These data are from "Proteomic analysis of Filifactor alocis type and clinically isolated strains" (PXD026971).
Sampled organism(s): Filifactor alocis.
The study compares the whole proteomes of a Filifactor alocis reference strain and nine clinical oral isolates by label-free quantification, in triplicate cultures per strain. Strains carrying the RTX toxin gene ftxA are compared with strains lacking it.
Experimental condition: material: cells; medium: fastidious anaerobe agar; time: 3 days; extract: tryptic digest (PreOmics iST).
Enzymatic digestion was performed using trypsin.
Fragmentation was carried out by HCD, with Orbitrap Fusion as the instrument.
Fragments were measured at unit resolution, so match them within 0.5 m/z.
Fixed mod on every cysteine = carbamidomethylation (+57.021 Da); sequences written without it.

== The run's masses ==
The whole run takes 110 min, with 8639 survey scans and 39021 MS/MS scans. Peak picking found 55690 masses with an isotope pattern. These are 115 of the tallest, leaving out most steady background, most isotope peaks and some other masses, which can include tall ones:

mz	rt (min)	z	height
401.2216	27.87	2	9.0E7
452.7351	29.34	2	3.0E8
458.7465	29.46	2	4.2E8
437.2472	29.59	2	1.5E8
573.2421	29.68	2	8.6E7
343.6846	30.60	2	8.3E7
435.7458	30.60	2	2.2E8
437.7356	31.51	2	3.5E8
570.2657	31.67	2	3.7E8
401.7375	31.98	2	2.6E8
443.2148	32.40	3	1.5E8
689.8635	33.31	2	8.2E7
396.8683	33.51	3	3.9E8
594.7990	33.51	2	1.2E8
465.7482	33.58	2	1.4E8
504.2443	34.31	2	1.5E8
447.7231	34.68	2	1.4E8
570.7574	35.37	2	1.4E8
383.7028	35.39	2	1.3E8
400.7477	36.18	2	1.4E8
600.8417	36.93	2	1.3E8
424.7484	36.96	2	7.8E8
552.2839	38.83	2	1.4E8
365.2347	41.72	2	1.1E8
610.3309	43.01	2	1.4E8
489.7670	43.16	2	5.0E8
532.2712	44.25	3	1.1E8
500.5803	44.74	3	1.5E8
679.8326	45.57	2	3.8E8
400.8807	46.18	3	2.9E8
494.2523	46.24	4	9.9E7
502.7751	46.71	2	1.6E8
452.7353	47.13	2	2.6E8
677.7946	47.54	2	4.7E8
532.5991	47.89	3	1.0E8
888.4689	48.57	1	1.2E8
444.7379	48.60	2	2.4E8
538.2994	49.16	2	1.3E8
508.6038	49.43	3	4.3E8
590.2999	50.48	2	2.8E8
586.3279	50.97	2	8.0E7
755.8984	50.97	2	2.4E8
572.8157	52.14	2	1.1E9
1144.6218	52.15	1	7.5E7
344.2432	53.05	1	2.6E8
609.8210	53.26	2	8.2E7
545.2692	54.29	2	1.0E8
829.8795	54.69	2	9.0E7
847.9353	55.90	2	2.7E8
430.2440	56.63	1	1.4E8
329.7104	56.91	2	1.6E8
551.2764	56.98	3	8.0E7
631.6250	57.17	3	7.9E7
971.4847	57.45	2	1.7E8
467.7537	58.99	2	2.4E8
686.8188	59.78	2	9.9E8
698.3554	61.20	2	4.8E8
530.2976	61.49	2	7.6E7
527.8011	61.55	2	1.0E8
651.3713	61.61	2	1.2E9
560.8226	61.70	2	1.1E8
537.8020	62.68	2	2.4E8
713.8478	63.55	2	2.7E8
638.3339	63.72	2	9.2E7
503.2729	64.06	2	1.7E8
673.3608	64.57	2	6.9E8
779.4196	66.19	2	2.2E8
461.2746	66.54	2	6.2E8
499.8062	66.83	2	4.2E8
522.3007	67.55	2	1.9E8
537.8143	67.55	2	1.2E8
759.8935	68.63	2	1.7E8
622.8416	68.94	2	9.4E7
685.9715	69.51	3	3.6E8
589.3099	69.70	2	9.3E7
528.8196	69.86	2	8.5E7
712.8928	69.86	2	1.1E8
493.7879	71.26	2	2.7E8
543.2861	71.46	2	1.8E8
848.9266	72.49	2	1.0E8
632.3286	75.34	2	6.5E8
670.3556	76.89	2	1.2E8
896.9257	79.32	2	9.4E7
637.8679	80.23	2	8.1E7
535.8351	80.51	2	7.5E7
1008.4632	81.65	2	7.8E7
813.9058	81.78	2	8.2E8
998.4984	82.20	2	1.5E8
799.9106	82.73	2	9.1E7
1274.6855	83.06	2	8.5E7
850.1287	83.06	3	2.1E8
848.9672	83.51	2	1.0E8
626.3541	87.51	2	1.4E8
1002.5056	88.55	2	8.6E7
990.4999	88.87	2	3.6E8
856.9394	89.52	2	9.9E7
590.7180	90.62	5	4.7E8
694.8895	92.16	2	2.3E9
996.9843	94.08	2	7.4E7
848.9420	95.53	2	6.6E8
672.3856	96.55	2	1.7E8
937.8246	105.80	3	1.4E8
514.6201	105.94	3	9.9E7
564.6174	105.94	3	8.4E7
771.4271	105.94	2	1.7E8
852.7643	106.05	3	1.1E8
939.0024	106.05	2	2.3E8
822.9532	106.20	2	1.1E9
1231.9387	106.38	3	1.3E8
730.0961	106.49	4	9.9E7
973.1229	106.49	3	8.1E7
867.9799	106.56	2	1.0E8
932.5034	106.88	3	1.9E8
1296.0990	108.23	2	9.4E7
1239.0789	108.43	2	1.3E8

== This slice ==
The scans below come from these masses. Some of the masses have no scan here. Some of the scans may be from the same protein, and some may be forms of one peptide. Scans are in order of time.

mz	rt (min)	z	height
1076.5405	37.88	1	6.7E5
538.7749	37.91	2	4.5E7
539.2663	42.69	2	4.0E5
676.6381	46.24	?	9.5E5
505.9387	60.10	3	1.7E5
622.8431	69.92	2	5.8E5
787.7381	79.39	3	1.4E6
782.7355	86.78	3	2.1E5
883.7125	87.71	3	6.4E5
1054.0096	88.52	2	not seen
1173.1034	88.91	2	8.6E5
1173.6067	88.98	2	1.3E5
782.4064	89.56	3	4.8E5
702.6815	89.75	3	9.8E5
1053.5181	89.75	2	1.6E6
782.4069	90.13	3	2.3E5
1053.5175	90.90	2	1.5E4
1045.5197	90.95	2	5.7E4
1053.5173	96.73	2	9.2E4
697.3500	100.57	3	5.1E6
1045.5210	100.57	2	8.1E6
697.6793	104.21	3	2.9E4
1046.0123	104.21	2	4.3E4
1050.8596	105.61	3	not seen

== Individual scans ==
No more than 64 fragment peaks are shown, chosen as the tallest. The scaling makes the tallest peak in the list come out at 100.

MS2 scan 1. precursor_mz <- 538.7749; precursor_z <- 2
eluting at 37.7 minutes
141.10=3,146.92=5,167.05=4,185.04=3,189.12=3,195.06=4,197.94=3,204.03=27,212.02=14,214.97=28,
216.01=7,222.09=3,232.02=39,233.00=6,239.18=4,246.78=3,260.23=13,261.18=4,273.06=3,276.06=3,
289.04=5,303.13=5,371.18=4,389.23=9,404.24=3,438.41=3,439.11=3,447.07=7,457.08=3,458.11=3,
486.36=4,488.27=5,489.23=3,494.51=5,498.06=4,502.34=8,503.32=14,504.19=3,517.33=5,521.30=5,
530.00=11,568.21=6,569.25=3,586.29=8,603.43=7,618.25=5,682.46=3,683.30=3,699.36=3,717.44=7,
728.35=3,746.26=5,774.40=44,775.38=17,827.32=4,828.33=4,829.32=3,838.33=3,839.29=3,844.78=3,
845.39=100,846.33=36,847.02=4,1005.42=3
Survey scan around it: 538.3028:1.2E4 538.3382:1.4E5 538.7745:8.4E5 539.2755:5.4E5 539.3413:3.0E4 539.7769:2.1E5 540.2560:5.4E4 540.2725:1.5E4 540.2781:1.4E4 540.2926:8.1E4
Assignments: y2 at 260.23; y3 at 389.23; y4 at 502.34; y5 at 603.43; y6 at 717.44; y7 at 774.40; y8 at 845.39; y9 at 1005.42; y9++ at 503.32; b2 at 232.02; b3 at 303.13; y3-H2O at 371.18; y6-H2O at 699.36; b2-NH3 at 214.97; b5-NH3 at 457.08; a2 at 204.03; precursor-H2O++ at 530.00; y7 M+1 at 775.38; y8 M+1 at 846.33
Ranked matches: {"ACAGNTLELK": 0.99}
From: Amidinotransferase family protein (HMPREF0389_00349, D6GRZ3)

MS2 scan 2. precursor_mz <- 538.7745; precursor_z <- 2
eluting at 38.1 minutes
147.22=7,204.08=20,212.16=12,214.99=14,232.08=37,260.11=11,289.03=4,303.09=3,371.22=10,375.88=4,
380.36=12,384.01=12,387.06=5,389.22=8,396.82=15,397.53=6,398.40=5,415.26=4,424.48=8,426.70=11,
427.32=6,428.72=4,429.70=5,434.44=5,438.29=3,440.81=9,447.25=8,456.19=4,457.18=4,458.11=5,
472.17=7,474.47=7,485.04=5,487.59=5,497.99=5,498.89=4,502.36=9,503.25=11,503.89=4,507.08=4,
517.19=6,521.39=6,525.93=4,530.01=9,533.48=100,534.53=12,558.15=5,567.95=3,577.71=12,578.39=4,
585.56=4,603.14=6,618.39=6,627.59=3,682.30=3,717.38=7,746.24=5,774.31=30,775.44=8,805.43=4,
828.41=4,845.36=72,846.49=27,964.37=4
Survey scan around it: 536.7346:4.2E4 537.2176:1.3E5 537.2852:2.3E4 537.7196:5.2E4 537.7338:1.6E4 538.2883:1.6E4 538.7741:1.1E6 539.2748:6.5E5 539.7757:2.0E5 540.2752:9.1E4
The same precursor as scan 1 and at about the same time. The peaks in common include scan 1's b3, y2, y3, y4, y6, y7, y8 and y9++.
Assignments: y1 at 147.22; y2 at 260.11; y3 at 389.22; y4 at 502.36; y6 at 717.38; y7 at 774.31; y8 at 845.36; y9++ at 503.25; b2 at 232.08; b3 at 303.09; y3-H2O at 371.22; y8-NH3 at 828.41; b5-H2O at 456.19; b5-NH3 at 457.18; b6-NH3 at 558.15; a2 at 204.08; precursor-H2O++ at 530.01; y7 M+1 at 775.44; y8 M+1 at 846.49
Ranked matches: {"ACAGNTLELK": 0.99}
From: Amidinotransferase family protein (HMPREF0389_00349, D6GRZ3)

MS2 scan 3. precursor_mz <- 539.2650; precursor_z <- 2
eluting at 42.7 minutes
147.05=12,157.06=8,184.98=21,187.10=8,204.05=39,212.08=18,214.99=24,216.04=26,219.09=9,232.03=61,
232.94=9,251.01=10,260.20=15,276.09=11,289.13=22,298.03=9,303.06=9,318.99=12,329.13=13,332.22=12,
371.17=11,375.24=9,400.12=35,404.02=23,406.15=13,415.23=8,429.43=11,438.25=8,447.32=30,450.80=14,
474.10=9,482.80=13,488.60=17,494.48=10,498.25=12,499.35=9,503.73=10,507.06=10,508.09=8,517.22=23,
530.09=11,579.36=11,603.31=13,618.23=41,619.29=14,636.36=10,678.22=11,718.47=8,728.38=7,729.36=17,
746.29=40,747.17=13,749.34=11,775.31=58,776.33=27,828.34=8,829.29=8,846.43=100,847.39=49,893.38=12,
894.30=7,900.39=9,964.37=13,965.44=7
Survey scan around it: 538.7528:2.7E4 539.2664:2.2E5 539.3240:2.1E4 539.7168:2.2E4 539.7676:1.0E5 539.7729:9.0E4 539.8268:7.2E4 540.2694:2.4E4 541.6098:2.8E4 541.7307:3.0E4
Relative to scan 1, this peptide measures about 0.98 Da heavier. Recurring here: that scan's b2, b3, y2, y5 and y9++.
Assignments: y1 at 147.05; y2 at 260.20; y5 at 603.31; y6 at 718.47; y7 at 775.31; y8 at 846.43; y9++ at 503.73; b2 at 232.03; b3 at 303.06; y3-H2O at 371.17; y8-H2O at 828.34; a2 at 204.05; precursor-H2O++ at 530.09; y7 M+1 at 776.33; y8 M+1 at 847.39
Ranked matches: {"ACAGN(+0.98)TLELK": 0.98}
From: Amidinotransferase family protein (HMPREF0389_00349, D6GRZ3)

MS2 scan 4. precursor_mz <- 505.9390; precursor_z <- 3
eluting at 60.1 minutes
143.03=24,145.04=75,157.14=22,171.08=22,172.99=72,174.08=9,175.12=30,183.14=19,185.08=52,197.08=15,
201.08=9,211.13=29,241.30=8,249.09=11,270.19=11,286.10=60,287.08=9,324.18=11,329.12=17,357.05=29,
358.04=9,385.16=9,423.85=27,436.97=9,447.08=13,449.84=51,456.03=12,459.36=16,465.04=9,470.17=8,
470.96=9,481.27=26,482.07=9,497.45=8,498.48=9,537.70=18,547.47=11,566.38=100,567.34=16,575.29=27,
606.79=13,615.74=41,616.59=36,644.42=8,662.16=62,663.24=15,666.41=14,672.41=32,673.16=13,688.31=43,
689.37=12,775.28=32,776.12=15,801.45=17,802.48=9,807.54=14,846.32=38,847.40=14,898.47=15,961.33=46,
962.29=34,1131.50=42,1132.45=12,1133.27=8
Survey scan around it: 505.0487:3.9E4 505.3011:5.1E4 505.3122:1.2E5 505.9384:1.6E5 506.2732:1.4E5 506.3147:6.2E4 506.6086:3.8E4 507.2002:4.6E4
Assignments: y1 at 175.12; y5 at 662.16; y6 at 775.28; y7 at 846.32; y7++ at 423.85; y8 at 961.33; y8++ at 481.27; y9++ at 537.70; y10 at 1131.50; y10++ at 566.38; y11++ at 615.74; y12++ at 672.41; b2 at 172.99; b3 at 286.10; b4 at 385.16; a2 at 145.04; y5 M+1 at 663.24; y6 M+1 at 776.12; y7 M+1 at 847.40; y8 M+1 at 962.29; y10 M+1 at 1132.45
Ranked matches: {"TALVGLDAIDEKDR": 0.99}
From: Amidinotransferase family protein (HMPREF0389_00349, D6GRZ3)

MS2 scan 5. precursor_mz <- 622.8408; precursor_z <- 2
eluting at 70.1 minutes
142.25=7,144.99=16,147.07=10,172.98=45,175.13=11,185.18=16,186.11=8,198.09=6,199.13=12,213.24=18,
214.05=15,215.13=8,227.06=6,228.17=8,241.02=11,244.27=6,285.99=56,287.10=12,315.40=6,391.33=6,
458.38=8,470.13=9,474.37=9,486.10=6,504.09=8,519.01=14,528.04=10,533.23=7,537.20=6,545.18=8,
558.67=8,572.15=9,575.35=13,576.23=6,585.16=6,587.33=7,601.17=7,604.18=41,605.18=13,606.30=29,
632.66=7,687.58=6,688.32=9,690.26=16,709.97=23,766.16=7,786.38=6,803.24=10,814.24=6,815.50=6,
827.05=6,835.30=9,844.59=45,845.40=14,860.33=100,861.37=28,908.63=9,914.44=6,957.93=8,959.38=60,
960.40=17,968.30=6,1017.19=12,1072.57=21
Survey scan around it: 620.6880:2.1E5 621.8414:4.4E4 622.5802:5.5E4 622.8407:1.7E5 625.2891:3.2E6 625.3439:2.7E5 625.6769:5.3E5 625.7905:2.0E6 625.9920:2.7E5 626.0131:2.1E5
Relative to scan 4, the neutral mass is about 271.13 Da lighter. Shared peaks include scan 4's b2 and b3. Moved by the same mass: scan 4's y6 to 504.09 (y4 here), y7 to 575.35 (y5 here), y8 to 690.26 (y6 here), y10 to 860.33 (y8 here).
Assignments: y1 at 147.07; y4 at 504.09; y5 at 575.35; y6 at 690.26; y7 at 803.24; y8 at 860.33; y9 at 959.38; y10 at 1072.57; y11++ at 572.15; b2 at 172.98; b3 at 285.99; y4-H2O at 486.10; y7-NH3 at 786.38; b6-H2O at 537.20; a2 at 144.99; y5 M+1 at 576.23; y8 M+1 at 861.37; y9 M+1 at 960.40
Ranked matches: {"TALVGLDAIDEK": 0.99}
From: Amidinotransferase family protein (HMPREF0389_00349, D6GRZ3)

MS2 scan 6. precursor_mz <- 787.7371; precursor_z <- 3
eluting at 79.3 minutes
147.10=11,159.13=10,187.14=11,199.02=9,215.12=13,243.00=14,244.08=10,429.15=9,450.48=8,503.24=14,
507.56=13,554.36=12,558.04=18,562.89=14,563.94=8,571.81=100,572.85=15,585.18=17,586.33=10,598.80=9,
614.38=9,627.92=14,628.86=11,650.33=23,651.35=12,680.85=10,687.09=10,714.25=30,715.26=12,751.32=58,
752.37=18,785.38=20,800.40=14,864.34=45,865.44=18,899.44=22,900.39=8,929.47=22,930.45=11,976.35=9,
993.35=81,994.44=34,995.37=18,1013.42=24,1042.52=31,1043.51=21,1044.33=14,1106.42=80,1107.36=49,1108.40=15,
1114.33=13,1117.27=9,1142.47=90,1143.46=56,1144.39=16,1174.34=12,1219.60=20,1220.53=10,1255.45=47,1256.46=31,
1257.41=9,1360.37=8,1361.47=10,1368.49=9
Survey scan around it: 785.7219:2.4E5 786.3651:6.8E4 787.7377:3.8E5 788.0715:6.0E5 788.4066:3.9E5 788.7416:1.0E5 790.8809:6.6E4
Assignments: y1 at 147.10; y4 at 503.24; y5 at 650.33; y6 at 751.32; y7 at 864.34; y8 at 993.35; y9 at 1106.42; y10 at 1219.60; b5 at 585.18; b6 at 714.25; b7 at 785.38; b9 at 899.44; b9++ at 450.48; b10 at 1013.42; b10++ at 507.56; b11 at 1142.47; b11++ at 571.81; b12 at 1255.45; b13 at 1368.49; y8-NH3 at 976.35; b11-H2O++ at 562.89; b19-H2O++ at 1042.52; y5 M+1 at 651.35; b6 M+1 at 715.26; y6 M+1 at 752.37; y7 M+1 at 865.44; b9 M+1 at 900.39; y8 M+1 at 994.44; y9 M+1 at 1107.36; b11 M+1 at 1143.46; y10 M+1 at 1220.53; b12 M+1 at 1256.46
Ranked matches: {"VRESLEAGGNEIIELTM(+15.99)DQLK": 0.99}
From: Amidinotransferase family protein (HMPREF0389_00349, D6GRZ3)

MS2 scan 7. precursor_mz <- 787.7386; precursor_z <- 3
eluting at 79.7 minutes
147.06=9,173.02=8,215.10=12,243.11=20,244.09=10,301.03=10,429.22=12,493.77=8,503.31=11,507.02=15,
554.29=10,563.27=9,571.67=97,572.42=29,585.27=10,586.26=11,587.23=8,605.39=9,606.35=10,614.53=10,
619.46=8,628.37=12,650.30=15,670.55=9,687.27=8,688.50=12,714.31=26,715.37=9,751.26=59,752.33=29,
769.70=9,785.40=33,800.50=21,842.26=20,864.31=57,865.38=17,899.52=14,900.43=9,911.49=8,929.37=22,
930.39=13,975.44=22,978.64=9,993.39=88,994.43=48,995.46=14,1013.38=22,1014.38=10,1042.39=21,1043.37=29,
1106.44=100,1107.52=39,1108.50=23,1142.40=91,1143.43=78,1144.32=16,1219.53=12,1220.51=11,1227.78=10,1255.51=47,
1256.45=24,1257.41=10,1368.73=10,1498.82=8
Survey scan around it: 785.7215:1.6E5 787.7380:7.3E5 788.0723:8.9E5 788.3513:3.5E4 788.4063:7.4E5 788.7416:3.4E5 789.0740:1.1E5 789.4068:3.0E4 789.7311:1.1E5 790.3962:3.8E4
The same precursor as scan 6 and at about the same time. Recurring here: that scan's y1, y4, y5, y6, y7, y8, y9 and y10.
Assignments: y1 at 147.06; y4 at 503.31; y5 at 650.30; y6 at 751.26; y7 at 864.31; y8 at 993.39; y9 at 1106.44; y10 at 1219.53; b5 at 585.27; b6 at 714.31; b7 at 785.40; b8 at 842.26; b10 at 1013.38; b10++ at 507.02; b11 at 1142.40; b11++ at 571.67; b12 at 1255.51; b12++ at 628.37; b13 at 1368.73; y2-NH3 at 243.11; y8-H2O at 975.44; b19-H2O++ at 1042.39; b6 M+1 at 715.37; y6 M+1 at 752.33; y7 M+1 at 865.38; y8 M+1 at 994.43; b10 M+1 at 1014.38; y9 M+1 at 1107.52; b11 M+1 at 1143.43; y10 M+1 at 1220.51; b12 M+1 at 1256.45
Ranked matches: {"VRESLEAGGNEIIELTM(+15.99)DQLK": 0.99}
From: Amidinotransferase family protein (HMPREF0389_00349, D6GRZ3)

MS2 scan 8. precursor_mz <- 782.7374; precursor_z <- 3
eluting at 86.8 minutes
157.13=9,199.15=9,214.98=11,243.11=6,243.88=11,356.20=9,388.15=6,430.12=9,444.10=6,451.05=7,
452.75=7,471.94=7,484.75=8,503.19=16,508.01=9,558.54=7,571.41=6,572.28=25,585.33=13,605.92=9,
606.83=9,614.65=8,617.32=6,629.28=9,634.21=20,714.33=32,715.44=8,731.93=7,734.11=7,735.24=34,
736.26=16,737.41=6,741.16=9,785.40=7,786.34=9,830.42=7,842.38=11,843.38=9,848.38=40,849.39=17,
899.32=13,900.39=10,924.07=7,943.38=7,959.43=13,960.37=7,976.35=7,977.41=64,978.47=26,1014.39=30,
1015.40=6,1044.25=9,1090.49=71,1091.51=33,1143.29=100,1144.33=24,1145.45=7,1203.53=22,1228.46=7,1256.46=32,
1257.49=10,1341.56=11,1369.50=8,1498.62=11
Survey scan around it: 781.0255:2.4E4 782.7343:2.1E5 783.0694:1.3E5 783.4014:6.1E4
Against scan 6, this peptide measures about 15.00 Da lighter. Shared peaks include that scan's b5, b6, b7, b9, b10++, b11++ and y4.
Assignments: y3 at 388.15; y4 at 503.19; y5 at 634.21; y6 at 735.24; y7 at 848.38; y8 at 977.41; y9 at 1090.49; y10 at 1203.53; b5 at 585.33; b6 at 714.33; b7 at 785.40; b8 at 842.38; b9 at 899.32; b10 at 1014.39; b10++ at 508.01; b11 at 1143.29; b11++ at 572.28; b12 at 1256.46; b12++ at 629.28; b13 at 1369.50; b14 at 1498.62; b19++ at 1044.25; y2-NH3 at 243.11; y5-NH3 at 617.32; y7-H2O at 830.42; y8-H2O at 959.43; a4 at 444.10; b6 M+1 at 715.44; y6 M+1 at 736.26; y7 M+1 at 849.39; y8 M+1 at 978.47; b10 M+1 at 1015.40; y9 M+1 at 1091.51; b11 M+1 at 1144.33; b12 M+1 at 1257.49
Ranked matches: {"VRESLEAGGN(+0.98)EIIELTMDQLK": 0.90}
From: Amidinotransferase family protein (HMPREF0389_00349, D6GRZ3)

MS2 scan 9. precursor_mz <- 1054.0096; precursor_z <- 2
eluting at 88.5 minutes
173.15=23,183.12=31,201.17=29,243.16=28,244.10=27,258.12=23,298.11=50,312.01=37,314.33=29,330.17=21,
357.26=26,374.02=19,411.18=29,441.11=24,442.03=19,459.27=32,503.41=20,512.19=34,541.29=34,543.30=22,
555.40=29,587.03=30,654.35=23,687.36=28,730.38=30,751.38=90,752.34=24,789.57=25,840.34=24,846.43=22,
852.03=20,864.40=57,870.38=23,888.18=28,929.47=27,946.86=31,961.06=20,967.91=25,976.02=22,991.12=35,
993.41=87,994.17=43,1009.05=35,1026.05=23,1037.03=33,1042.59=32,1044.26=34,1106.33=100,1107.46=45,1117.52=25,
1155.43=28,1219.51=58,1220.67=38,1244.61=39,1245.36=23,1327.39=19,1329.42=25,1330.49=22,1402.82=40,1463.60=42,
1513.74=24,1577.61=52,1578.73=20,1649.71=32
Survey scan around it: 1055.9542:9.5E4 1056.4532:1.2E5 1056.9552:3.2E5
Relative to scan 6, this peptide measures about 254.18 Da lighter. The peaks in common include that scan's y4, y6, y7, y8, y9 and y10. Moved by the same mass: that scan's b11 to 888.18 (b9 here).
Assignments: y4 at 503.41; y6 at 751.38; y7 at 864.40; y8 at 993.41; y9 at 1106.33; y10 at 1219.51; y12 at 1463.60; y14 at 1577.61; y14++ at 789.57; b3 at 330.17; b4 at 459.27; b6 at 587.03; b9 at 888.18; y2-NH3 at 243.16; y7-H2O at 846.43; b3-H2O at 312.01; b4-H2O at 441.11; b5-H2O at 512.19; b9-H2O at 870.38; y6 M+1 at 752.34; y9 M+1 at 1107.46; y10 M+1 at 1220.67; y14 M+1 at 1578.73
Ranked matches: {"ESLEAGGN(+0.98)EIIELTM(+15.99)DQLK": 0.95}
From: Amidinotransferase family protein (HMPREF0389_00349, D6GRZ3)

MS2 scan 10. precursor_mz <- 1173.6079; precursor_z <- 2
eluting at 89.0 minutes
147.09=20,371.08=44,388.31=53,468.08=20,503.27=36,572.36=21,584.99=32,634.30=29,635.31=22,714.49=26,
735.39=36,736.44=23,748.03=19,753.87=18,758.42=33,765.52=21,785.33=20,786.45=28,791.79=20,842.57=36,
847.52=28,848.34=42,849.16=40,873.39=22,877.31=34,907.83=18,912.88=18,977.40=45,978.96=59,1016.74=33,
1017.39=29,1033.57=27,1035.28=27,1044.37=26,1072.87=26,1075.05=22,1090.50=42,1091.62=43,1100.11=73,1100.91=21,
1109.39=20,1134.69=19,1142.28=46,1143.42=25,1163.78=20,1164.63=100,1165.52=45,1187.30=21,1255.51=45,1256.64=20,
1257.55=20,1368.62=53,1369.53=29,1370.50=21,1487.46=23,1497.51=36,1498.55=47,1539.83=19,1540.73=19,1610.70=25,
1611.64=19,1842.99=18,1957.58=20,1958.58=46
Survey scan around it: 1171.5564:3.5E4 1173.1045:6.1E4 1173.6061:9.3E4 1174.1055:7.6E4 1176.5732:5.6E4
Assignments: y1 at 147.09; y3 at 388.31; y4 at 503.27; y5 at 634.30; y6 at 735.39; y7 at 848.34; y8 at 977.40; y9 at 1090.50; b5 at 584.99; b6 at 714.49; b7 at 785.33; b8 at 842.57; b11 at 1142.28; b12 at 1255.51; b13 at 1368.62; b14 at 1497.51; b15 at 1610.70; b17 at 1842.99; b20++ at 1100.11; precursor-H2O++ at 1163.78; b11 M+1 at 1143.42; b12 M+1 at 1256.64; b13 M+1 at 1369.53; b15 M+1 at 1611.64
Ranked matches: {"VRESLEAGGNEIIELTMDQLK via the M+1 peak": 0.99}
From: Amidinotransferase family protein (HMPREF0389_00349, D6GRZ3)

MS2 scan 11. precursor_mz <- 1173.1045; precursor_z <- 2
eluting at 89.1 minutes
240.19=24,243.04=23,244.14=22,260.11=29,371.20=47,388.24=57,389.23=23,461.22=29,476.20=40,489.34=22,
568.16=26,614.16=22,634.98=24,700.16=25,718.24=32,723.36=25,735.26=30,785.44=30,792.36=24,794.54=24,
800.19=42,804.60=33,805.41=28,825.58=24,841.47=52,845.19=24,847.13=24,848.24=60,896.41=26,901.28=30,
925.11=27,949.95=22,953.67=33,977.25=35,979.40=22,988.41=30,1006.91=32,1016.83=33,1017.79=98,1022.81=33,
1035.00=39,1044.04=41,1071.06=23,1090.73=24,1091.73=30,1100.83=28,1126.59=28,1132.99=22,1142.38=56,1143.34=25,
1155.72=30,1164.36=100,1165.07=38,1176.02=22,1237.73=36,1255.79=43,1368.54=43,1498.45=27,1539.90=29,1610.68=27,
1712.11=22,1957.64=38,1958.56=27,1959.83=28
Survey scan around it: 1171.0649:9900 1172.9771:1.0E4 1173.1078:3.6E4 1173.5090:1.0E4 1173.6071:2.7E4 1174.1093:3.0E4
Against scan 8, this peptide measures about 1.00 Da lighter. Recurring here: scan 8's b7, y3, y6, y7 and y8.
Assignments: y2 at 260.11; y3 at 388.24; y6 at 735.26; y7 at 848.24; y8 at 977.25; b7 at 785.44; b11 at 1142.38; b13 at 1368.54; b15 at 1610.68; b18 at 1957.64; b18++ at 979.40; y2-NH3 at 243.04; b5-NH3 at 568.16; precursor-H2O++ at 1164.36; b11 M+1 at 1143.34; b18 M+1 at 1958.56
Ranked matches: {"VRESLEAGGNEIIELTMDQLK": 0.90}
From: Amidinotransferase family protein (HMPREF0389_00349, D6GRZ3)

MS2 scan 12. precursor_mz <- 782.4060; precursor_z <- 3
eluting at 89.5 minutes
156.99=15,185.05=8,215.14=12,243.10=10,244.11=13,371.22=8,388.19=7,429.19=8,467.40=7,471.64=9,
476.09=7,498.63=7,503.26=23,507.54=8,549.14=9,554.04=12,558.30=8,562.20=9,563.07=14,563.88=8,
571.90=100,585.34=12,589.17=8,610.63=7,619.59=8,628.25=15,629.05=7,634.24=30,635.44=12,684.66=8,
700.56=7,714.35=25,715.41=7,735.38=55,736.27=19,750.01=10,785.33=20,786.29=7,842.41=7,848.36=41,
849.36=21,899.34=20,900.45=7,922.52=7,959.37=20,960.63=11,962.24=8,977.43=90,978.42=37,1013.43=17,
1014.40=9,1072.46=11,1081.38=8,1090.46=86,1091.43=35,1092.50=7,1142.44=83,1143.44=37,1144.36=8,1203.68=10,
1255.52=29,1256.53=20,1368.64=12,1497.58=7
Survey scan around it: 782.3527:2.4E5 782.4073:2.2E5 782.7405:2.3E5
The same neutral mass as scan 11, at another charge and at about the same time. Shared peaks include that scan's b7, b11, b13, y3, y6, y7 and y8.
Assignments: y3 at 388.19; y4 at 503.26; y5 at 634.24; y6 at 735.38; y7 at 848.36; y8 at 977.43; y9 at 1090.46; y10 at 1203.68; b5 at 585.34; b6 at 714.35; b7 at 785.33; b8 at 842.41; b9 at 899.34; b10 at 1013.43; b10++ at 507.54; b11 at 1142.44; b11++ at 571.90; b12 at 1255.52; b12++ at 628.25; b13 at 1368.64; b13++ at 684.66; b14 at 1497.58; y2-NH3 at 243.10; y3-NH3 at 371.22; y8-H2O at 959.37; y9-H2O at 1072.46; y5 M+1 at 635.44; b6 M+1 at 715.41; y6 M+1 at 736.27; b7 M+1 at 786.29; y7 M+1 at 849.36; b9 M+1 at 900.45; y8 M+1 at 978.42; b10 M+1 at 1014.40; y9 M+1 at 1091.43; b11 M+1 at 1143.44; b12 M+1 at 1256.53
Ranked matches: {"VRESLEAGGNEIIELTMDQLK": 0.99}
From: Amidinotransferase family protein (HMPREF0389_00349, D6GRZ3)

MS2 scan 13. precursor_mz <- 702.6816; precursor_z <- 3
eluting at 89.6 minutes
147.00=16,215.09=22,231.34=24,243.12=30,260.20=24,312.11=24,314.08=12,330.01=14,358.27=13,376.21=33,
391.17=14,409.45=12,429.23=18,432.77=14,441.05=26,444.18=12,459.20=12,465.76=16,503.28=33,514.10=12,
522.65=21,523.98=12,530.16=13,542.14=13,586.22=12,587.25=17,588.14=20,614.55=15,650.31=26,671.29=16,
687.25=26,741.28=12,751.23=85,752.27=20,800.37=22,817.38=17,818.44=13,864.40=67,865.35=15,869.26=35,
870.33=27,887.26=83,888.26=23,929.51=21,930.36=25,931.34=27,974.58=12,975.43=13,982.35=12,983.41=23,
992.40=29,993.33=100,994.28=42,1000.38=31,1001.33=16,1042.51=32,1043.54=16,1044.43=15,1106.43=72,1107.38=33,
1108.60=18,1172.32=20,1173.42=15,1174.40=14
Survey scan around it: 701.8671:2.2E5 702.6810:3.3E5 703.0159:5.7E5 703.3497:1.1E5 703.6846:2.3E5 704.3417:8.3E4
Relative to scan 9, this peptide measures about 0.98 Da lighter. Shared peaks include that scan's b3, b4, b6, y4, y6, y7, y8 and y9.
Assignments: y1 at 147.00; y2 at 260.20; y4 at 503.28; y5 at 650.31; y6 at 751.23; y6++ at 376.21; y7 at 864.40; y7++ at 432.77; y8 at 993.33; y9 at 1106.43; b3 at 330.01; b4 at 459.20; b5 at 530.16; b6 at 587.25; b9 at 887.26; b9++ at 444.18; b10 at 1000.38; y2-NH3 at 243.12; y8-H2O at 975.43; b3-H2O at 312.11; b4-H2O at 441.05; b8-NH3 at 741.28; b10-H2O at 982.35; y6 M+1 at 752.27; y7 M+1 at 865.35; b9 M+1 at 888.26; y8 M+1 at 994.28; b10 M+1 at 1001.33; y9 M+1 at 1107.38
Ranked matches: {"ESLEAGGNEIIELTM(+15.99)DQLK": 0.99}
From: Amidinotransferase family protein (HMPREF0389_00349, D6GRZ3)

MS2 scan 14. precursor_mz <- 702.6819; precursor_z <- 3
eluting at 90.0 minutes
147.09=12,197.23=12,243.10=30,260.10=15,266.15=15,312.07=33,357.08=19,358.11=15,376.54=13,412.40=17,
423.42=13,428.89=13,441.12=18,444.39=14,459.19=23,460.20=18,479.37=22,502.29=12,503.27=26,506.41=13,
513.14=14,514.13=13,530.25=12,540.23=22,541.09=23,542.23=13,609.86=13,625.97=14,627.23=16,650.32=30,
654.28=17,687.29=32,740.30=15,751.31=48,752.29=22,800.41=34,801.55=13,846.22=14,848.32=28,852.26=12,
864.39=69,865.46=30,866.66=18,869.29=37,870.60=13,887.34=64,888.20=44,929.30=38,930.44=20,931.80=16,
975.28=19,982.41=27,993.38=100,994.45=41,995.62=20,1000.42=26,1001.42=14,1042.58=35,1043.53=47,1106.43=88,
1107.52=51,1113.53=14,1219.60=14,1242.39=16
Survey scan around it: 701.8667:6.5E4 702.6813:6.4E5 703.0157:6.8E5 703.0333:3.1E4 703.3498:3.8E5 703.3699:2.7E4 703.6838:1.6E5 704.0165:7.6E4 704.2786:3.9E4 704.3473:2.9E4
The same precursor as scan 13 and at about the same time. Shared peaks include that scan's y1, y2, y4, y5, y6, y7, y8 and y9.
Assignments: y1 at 147.09; y2 at 260.10; y4 at 503.27; y5 at 650.32; y6 at 751.31; y7 at 864.39; y8 at 993.38; y9 at 1106.43; y10 at 1219.60; b4 at 459.19; b5 at 530.25; b9 at 887.34; b9++ at 444.39; b10 at 1000.42; b11 at 1113.53; y2-NH3 at 243.10; b4-H2O at 441.12; b8-H2O at 740.30; b9-H2O at 869.29; b10-H2O at 982.41; y6 M+1 at 752.29; y7 M+1 at 865.46; b9 M+1 at 888.20; y8 M+1 at 994.45; b10 M+1 at 1001.42; y9 M+1 at 1107.52
Ranked matches: {"ESLEAGGNEIIELTM(+15.99)DQLK": 0.99}
From: Amidinotransferase family protein (HMPREF0389_00349, D6GRZ3)

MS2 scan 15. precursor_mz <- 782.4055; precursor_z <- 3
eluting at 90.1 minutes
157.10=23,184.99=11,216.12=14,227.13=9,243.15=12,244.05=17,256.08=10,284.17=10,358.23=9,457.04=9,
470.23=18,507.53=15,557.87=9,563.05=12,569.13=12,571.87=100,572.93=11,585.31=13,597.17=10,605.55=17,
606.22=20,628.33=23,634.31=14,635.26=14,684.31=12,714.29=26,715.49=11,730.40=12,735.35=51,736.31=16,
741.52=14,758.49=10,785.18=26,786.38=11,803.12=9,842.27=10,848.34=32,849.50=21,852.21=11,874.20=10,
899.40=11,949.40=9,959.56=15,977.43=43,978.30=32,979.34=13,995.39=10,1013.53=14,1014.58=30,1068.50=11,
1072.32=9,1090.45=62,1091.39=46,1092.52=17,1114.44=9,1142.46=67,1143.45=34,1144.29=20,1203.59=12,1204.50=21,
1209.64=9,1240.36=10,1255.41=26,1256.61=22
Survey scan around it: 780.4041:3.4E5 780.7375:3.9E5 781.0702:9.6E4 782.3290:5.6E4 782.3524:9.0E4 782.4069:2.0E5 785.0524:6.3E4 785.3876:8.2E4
Same neutral mass as scan 11, at another charge. Recurring here: scan 11's b7, b11, y6, y7 and y8.
Assignments: y5 at 634.31; y6 at 735.35; y7 at 848.34; y8 at 977.43; y9 at 1090.45; y10 at 1203.59; b2 at 256.08; b5 at 585.31; b6 at 714.29; b7 at 785.18; b8 at 842.27; b9 at 899.40; b10 at 1013.53; b11 at 1142.46; b11++ at 571.87; b12++ at 628.33; b10-H2O at 995.39; b6 M+1 at 715.49; y6 M+1 at 736.31; y7 M+1 at 849.50; y8 M+1 at 978.30; y9 M+1 at 1091.39; b11 M+1 at 1143.45
Ranked matches: {"VRESLEAGGNEIIELTMDQLK": 0.99}
From: Amidinotransferase family protein (HMPREF0389_00349, D6GRZ3)

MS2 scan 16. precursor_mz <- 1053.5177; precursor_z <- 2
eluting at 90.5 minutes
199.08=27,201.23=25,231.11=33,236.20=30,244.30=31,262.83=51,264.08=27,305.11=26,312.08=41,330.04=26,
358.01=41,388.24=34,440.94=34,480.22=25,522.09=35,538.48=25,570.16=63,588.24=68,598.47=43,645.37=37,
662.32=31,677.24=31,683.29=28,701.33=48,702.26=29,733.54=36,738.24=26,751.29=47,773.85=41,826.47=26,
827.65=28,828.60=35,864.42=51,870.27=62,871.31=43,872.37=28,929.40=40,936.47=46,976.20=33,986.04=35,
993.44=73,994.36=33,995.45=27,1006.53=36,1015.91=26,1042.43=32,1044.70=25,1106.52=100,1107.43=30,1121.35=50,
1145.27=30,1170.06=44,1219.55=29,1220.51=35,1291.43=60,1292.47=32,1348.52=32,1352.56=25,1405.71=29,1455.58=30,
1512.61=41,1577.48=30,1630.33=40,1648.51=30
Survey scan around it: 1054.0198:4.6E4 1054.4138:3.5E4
Same neutral mass as scan 13, in a different charge state. The peaks in common include scan 13's b3, y6, y7, y8 and y9.
Assignments: y3 at 388.24; y6 at 751.29; y7 at 864.42; y8 at 993.44; y9 at 1106.52; y10 at 1219.55; y11 at 1348.52; b3 at 330.04; b2-H2O at 199.08; b3-H2O at 312.08; precursor-H2O++ at 1044.70; y8 M+1 at 994.36; y9 M+1 at 1107.43
Ranked matches: {"ESLEAGGNEIIELTM(+15.99)DQLK": 0.90}
From: Amidinotransferase family protein (HMPREF0389_00349, D6GRZ3)

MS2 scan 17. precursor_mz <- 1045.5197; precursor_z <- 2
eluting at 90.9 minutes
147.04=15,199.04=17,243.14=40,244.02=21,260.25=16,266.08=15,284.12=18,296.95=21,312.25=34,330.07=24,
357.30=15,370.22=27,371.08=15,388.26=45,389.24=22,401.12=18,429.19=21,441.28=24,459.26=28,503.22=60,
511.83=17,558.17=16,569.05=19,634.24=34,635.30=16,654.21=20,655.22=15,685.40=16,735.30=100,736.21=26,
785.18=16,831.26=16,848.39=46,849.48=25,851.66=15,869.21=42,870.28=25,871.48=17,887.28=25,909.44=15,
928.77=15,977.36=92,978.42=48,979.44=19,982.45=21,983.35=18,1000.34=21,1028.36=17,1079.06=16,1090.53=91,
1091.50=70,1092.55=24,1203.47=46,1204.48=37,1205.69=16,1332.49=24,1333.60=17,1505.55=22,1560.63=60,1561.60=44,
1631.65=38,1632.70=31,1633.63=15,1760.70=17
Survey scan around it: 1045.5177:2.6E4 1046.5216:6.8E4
Relative to scan 16, this peptide measures about 16.00 Da lighter. Recurring here: scan 16's b3 and y3. Moved by the same mass: scan 16's y6 to 735.30, y7 to 848.39, y8 to 977.36, y9 to 1090.53, y10 to 1203.47.
Assignments: y1 at 147.04; y2 at 260.25; y3 at 388.26; y4 at 503.22; y5 at 634.24; y6 at 735.30; y7 at 848.39; y8 at 977.36; y9 at 1090.53; y10 at 1203.47; y11 at 1332.49; y14 at 1560.63; y15 at 1631.65; y16 at 1760.70; b3 at 330.07; b4 at 459.26; b9 at 887.28; b10 at 1000.34; y2-NH3 at 243.14; y3-H2O at 370.22; b2-H2O at 199.04; b6-H2O at 569.05; b9-H2O at 869.21; b10-H2O at 982.45; y5 M+1 at 635.30; y6 M+1 at 736.21; y7 M+1 at 849.48; y8 M+1 at 978.42; y9 M+1 at 1091.50; y10 M+1 at 1204.48; y11 M+1 at 1333.60; y14 M+1 at 1561.60; y15 M+1 at 1632.70
Ranked matches: {"ESLEAGGNEIIELTMDQLK": 0.99}
From: Amidinotransferase family protein (HMPREF0389_00349, D6GRZ3)

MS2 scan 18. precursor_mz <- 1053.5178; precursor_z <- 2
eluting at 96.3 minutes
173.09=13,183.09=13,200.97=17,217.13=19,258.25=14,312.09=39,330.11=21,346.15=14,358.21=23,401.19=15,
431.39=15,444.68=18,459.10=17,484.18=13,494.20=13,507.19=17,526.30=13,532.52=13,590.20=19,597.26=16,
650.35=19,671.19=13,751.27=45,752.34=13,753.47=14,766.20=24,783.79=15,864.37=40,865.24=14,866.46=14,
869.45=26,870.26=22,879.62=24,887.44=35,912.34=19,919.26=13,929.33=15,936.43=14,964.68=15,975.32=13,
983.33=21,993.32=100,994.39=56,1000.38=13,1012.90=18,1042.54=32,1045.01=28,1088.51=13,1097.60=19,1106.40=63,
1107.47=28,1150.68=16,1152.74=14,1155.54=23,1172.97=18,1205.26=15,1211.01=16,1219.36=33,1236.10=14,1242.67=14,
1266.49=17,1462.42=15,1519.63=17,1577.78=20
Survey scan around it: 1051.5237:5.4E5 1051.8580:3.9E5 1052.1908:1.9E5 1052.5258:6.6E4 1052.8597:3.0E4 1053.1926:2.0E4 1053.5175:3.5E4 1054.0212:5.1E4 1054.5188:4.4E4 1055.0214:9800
Same precursor as scan 16, but 6 min later. The peaks in common include scan 16's b3, y6, y7, y8, y9 and y10.
Assignments: y5 at 650.35; y6 at 751.27; y7 at 864.37; y8 at 993.32; y9 at 1106.40; y10 at 1219.36; y13 at 1519.63; b2 at 217.13; b3 at 330.11; b4 at 459.10; b9 at 887.44; b10 at 1000.38; b12 at 1242.67; y8-H2O at 975.32; y9-H2O at 1088.51; b3-H2O at 312.09; b10-NH3 at 983.33; y6 M+1 at 752.34; y7 M+1 at 865.24; y8 M+1 at 994.39; y9 M+1 at 1107.47
Ranked matches: {"ESLEAGGNEIIELTM(+15.99)DQLK": 0.99}
From: Amidinotransferase family protein (HMPREF0389_00349, D6GRZ3)

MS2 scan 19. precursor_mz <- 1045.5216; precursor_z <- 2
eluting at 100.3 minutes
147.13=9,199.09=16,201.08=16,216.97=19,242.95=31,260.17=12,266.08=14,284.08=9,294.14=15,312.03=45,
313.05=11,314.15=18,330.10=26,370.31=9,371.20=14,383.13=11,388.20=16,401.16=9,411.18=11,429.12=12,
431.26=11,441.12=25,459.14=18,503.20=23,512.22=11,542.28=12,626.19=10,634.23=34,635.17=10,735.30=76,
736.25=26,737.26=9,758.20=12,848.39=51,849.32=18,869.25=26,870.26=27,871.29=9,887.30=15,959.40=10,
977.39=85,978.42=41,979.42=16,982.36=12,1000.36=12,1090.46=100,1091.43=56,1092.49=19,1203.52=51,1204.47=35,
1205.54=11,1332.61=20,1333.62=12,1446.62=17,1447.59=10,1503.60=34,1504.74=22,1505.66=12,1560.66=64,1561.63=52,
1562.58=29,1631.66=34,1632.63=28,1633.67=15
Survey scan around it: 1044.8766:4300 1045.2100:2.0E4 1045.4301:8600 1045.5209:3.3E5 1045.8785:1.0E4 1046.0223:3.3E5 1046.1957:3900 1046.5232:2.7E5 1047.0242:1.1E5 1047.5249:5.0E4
Same precursor as scan 17, but 9 min later. The peaks in common include scan 17's y6, y7, y8, y9, y10, y11, y14 and y15.
Assignments: y1 at 147.13; y2 at 260.17; y3 at 388.20; y4 at 503.20; y5 at 634.23; y6 at 735.30; y7 at 848.39; y8 at 977.39; y9 at 1090.46; y10 at 1203.52; y11 at 1332.61; y12 at 1446.62; y13 at 1503.60; y14 at 1560.66; y15 at 1631.66; b2 at 216.97; b3 at 330.10; b4 at 459.14; b8 at 758.20; b9 at 887.30; b10 at 1000.36; y8-H2O at 959.40; b2-H2O at 199.09; b3-H2O at 312.03; b4-H2O at 441.12; b5-H2O at 512.22; b7-H2O at 626.19; b9-H2O at 869.25; b9-NH3 at 870.26; b10-H2O at 982.36; y5 M+1 at 635.17; y6 M+1 at 736.25; y7 M+1 at 849.32; b9-NH3 M+1 at 871.29; y8 M+1 at 978.42; y9 M+1 at 1091.43; y10 M+1 at 1204.47; y11 M+1 at 1333.62; y12 M+1 at 1447.59; y13 M+1 at 1504.74; y14 M+1 at 1561.63; y15 M+1 at 1632.63
Ranked matches: {"ESLEAGGNEIIELTMDQLK": 0.99}
From: Amidinotransferase family protein (HMPREF0389_00349, D6GRZ3)

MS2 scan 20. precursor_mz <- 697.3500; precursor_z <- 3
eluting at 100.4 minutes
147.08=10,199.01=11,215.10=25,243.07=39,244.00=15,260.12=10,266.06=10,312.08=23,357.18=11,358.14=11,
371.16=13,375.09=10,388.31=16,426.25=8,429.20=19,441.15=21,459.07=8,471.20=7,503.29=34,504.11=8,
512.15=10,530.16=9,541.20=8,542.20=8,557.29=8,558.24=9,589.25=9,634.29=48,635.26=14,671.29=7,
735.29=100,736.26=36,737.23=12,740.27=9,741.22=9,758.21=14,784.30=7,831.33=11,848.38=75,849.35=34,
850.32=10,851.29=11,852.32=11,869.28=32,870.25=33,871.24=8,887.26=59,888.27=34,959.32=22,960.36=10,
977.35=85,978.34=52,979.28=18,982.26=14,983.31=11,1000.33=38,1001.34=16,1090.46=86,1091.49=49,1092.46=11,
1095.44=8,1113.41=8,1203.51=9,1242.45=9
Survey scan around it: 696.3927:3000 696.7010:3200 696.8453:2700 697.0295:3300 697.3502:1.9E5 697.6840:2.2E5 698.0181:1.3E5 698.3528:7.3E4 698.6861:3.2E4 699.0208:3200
Same neutral mass as scan 19, in a different charge state and at about the same time. Shared peaks include that scan's y3, y4, y5, y6, y7, y8, y9 and y10.
Assignments: y1 at 147.08; y2 at 260.12; y3 at 388.31; y4 at 503.29; y5 at 634.29; y6 at 735.29; y7 at 848.38; y8 at 977.35; y9 at 1090.46; y10 at 1203.51; b4 at 459.07; b5 at 530.16; b8 at 758.21; b9 at 887.26; b10 at 1000.33; b11 at 1113.41; b11++ at 557.29; b12 at 1242.45; b16++ at 852.32; y3-NH3 at 371.16; y7-NH3 at 831.33; y8-H2O at 959.32; b2-H2O at 199.01; b3-H2O at 312.08; b4-H2O at 441.15; b5-H2O at 512.15; b8-H2O at 740.27; b11-H2O at 1095.44; y4 M+1 at 504.11; y5 M+1 at 635.26; y6 M+1 at 736.26; y7 M+1 at 849.35; b9 M+1 at 888.27; y8-H2O M+1 at 960.36; y8 M+1 at 978.34; b10 M+1 at 1001.34; y9 M+1 at 1091.49
Ranked matches: {"ESLEAGGNEIIELTMDQLK": 0.99}
From: Amidinotransferase family protein (HMPREF0389_00349, D6GRZ3)

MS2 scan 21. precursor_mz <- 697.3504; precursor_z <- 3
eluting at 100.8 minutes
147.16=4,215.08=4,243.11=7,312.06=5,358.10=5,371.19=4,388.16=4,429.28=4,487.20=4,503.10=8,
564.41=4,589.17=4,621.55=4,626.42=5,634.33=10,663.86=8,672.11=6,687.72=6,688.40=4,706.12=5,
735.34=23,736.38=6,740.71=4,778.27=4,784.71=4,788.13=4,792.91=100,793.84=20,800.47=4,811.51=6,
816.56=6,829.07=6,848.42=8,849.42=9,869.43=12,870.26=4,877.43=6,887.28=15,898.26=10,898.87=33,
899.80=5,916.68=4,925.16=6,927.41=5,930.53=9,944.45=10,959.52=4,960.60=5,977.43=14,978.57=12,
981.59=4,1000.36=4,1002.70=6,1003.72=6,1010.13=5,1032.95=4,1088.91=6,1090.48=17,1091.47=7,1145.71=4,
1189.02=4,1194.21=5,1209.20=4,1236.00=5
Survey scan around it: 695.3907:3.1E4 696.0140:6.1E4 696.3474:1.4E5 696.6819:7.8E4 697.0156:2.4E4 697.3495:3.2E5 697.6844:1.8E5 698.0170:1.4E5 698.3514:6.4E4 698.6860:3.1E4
Same neutral mass as scan 19, at another charge. Recurring here: scan 19's b10, y1, y3, y5, y6, y7, y8 and y9.
Assignments: y1 at 147.16; y3 at 388.16; y5 at 634.33; y6 at 735.34; y7 at 848.42; y8 at 977.43; y9 at 1090.48; y15++ at 816.56; b9 at 887.28; b10 at 1000.36; y3-NH3 at 371.19; y8-H2O at 959.52; b3-H2O at 312.06; y6 M+1 at 736.38; y9 M+1 at 1091.47
Ranked matches: {"ESLEAGGNEIIELTMDQLK": 0.99}
From: Amidinotransferase family protein (HMPREF0389_00349, D6GRZ3)

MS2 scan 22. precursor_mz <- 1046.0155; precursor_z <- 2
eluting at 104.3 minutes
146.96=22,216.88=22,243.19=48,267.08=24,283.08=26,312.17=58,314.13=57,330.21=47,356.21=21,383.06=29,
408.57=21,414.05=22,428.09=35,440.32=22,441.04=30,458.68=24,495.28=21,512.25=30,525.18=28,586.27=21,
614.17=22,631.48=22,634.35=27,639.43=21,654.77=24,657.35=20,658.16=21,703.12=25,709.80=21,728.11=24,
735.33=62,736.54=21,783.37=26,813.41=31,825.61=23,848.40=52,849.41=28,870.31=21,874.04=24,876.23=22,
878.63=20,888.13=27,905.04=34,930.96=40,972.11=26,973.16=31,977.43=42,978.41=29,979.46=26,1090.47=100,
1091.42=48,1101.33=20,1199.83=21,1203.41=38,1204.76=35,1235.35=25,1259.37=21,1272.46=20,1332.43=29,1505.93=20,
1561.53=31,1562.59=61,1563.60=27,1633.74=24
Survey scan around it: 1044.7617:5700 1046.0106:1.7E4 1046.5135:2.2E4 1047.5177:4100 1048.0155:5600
Relative to scan 21, this peptide measures about 0.99 Da heavier. Recurring here: scan 21's y1, y5, y6, y7, y8 and y9.
Assignments: y1 at 146.96; y5 at 634.35; y6 at 735.33; y7 at 848.40; y8 at 977.43; y9 at 1090.47; y10 at 1203.41; y11 at 1332.43; y14 at 1561.53; b2 at 216.88; b3 at 330.21; b9 at 888.13; b3-H2O at 312.17; b4-H2O at 441.04; b5-H2O at 512.25; b9-H2O at 870.31; y7 M+1 at 849.41; y8 M+1 at 978.41; y9 M+1 at 1091.42
Ranked matches: {"ESLEAGGN(+0.98)EIIELTMDQLK": 0.90}
From: Amidinotransferase family protein (HMPREF0389_00349, D6GRZ3)

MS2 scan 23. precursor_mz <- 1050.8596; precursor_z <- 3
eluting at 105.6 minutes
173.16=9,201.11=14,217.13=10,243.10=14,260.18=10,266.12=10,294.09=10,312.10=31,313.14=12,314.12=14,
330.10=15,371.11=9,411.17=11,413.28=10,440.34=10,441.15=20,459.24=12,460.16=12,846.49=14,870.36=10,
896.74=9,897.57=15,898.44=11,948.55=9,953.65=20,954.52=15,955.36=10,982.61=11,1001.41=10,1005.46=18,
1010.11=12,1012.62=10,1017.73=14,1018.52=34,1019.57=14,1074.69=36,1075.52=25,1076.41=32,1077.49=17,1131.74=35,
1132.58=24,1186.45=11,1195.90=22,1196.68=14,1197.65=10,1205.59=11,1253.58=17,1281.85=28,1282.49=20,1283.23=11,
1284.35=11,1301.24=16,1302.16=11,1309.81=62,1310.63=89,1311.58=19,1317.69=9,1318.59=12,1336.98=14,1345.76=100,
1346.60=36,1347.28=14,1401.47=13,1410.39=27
Assignments: y2 at 260.18; y8 at 846.49; y11 at 1205.59; y12 at 1318.59; y18++ at 1018.52; y19++ at 1074.69; y20++ at 1131.74; y22++ at 1253.58; y23++ at 1281.85; y24++ at 1310.63; y25++ at 1345.76; y26++ at 1410.39; b2 at 217.13; b3 at 330.10; b4 at 459.24; b3-H2O at 312.10; b4-H2O at 441.15; b9-NH3 at 870.36; y16++ or y25+++ at 897.57
Ranked matches: {"ESLEAGGNEIIELTMDQLKACAGN(+0.98)TLELK via the M+2 peak": 0.60, "ESLEAGGNEIIELTMDQLKACAGNTLELK via the M+3 peak": 0.15, "ESLEAGGN(+0.98)EIIELTMDQLKACAGNTLELK via the M+2 peak": 0.10}
From: Amidinotransferase family protein (HMPREF0389_00349, D6GRZ3)

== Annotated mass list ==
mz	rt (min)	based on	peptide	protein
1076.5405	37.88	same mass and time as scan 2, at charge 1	ACAGNTLELK	Amidinotransferase family protein (D6GRZ3)
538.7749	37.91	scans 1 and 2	ACAGNTLELK	Amidinotransferase family protein (D6GRZ3)
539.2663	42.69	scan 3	ACAGN(+0.98)TLELK	Amidinotransferase family protein (D6GRZ3)
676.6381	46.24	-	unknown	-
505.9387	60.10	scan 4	TALVGLDAIDEKDR	Amidinotransferase family protein (D6GRZ3)
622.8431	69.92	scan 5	TALVGLDAIDEK	Amidinotransferase family protein (D6GRZ3)
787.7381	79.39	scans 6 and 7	VRESLEAGGNEIIELTM(+15.99)DQLK	Amidinotransferase family protein (D6GRZ3)
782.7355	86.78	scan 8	VRESLEAGGN(+0.98)EIIELTMDQLK	Amidinotransferase family protein (D6GRZ3)
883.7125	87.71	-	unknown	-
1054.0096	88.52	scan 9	ESLEAGGN(+0.98)EIIELTM(+15.99)DQLK	Amidinotransferase family protein (D6GRZ3)
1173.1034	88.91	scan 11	VRESLEAGGNEIIELTMDQLK	Amidinotransferase family protein (D6GRZ3)
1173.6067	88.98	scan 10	VRESLEAGGNEIIELTMDQLK via the M+1 peak	Amidinotransferase family protein (D6GRZ3)
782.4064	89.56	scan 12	VRESLEAGGNEIIELTMDQLK	Amidinotransferase family protein (D6GRZ3)
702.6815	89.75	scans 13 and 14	ESLEAGGNEIIELTM(+15.99)DQLK	Amidinotransferase family protein (D6GRZ3)
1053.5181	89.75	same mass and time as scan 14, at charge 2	ESLEAGGNEIIELTM(+15.99)DQLK	Amidinotransferase family protein (D6GRZ3)
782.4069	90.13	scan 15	VRESLEAGGNEIIELTMDQLK	Amidinotransferase family protein (D6GRZ3)
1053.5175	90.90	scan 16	ESLEAGGNEIIELTM(+15.99)DQLK	Amidinotransferase family protein (D6GRZ3)
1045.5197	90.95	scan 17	ESLEAGGNEIIELTMDQLK	Amidinotransferase family protein (D6GRZ3)
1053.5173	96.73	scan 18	ESLEAGGNEIIELTM(+15.99)DQLK	Amidinotransferase family protein (D6GRZ3)
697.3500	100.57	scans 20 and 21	ESLEAGGNEIIELTMDQLK	Amidinotransferase family protein (D6GRZ3)
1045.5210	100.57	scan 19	ESLEAGGNEIIELTMDQLK	Amidinotransferase family protein (D6GRZ3)
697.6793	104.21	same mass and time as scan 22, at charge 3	ESLEAGGN(+0.98)EIIELTMDQLK	Amidinotransferase family protein (D6GRZ3)
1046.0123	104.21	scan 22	ESLEAGGN(+0.98)EIIELTMDQLK	Amidinotransferase family protein (D6GRZ3)
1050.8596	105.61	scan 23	ESLEAGGNEIIELTMDQLKACAGN(+0.98)TLELK via the M+2 peak (uncertain)	Amidinotransferase family protein (D6GRZ3)

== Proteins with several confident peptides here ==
- Scans 1, 2, 3, 4, 5, 6, 7, 8, 9, 10, 11, 12, 13, 14, 15, 16, 17, 18, 19, 20, 21, 22 and 23: 6 peptides of Amidinotransferase family protein (HMPREF0389_00349, D6GRZ3). These scans cover residues 204-217 and 220-250 of its 305 residues.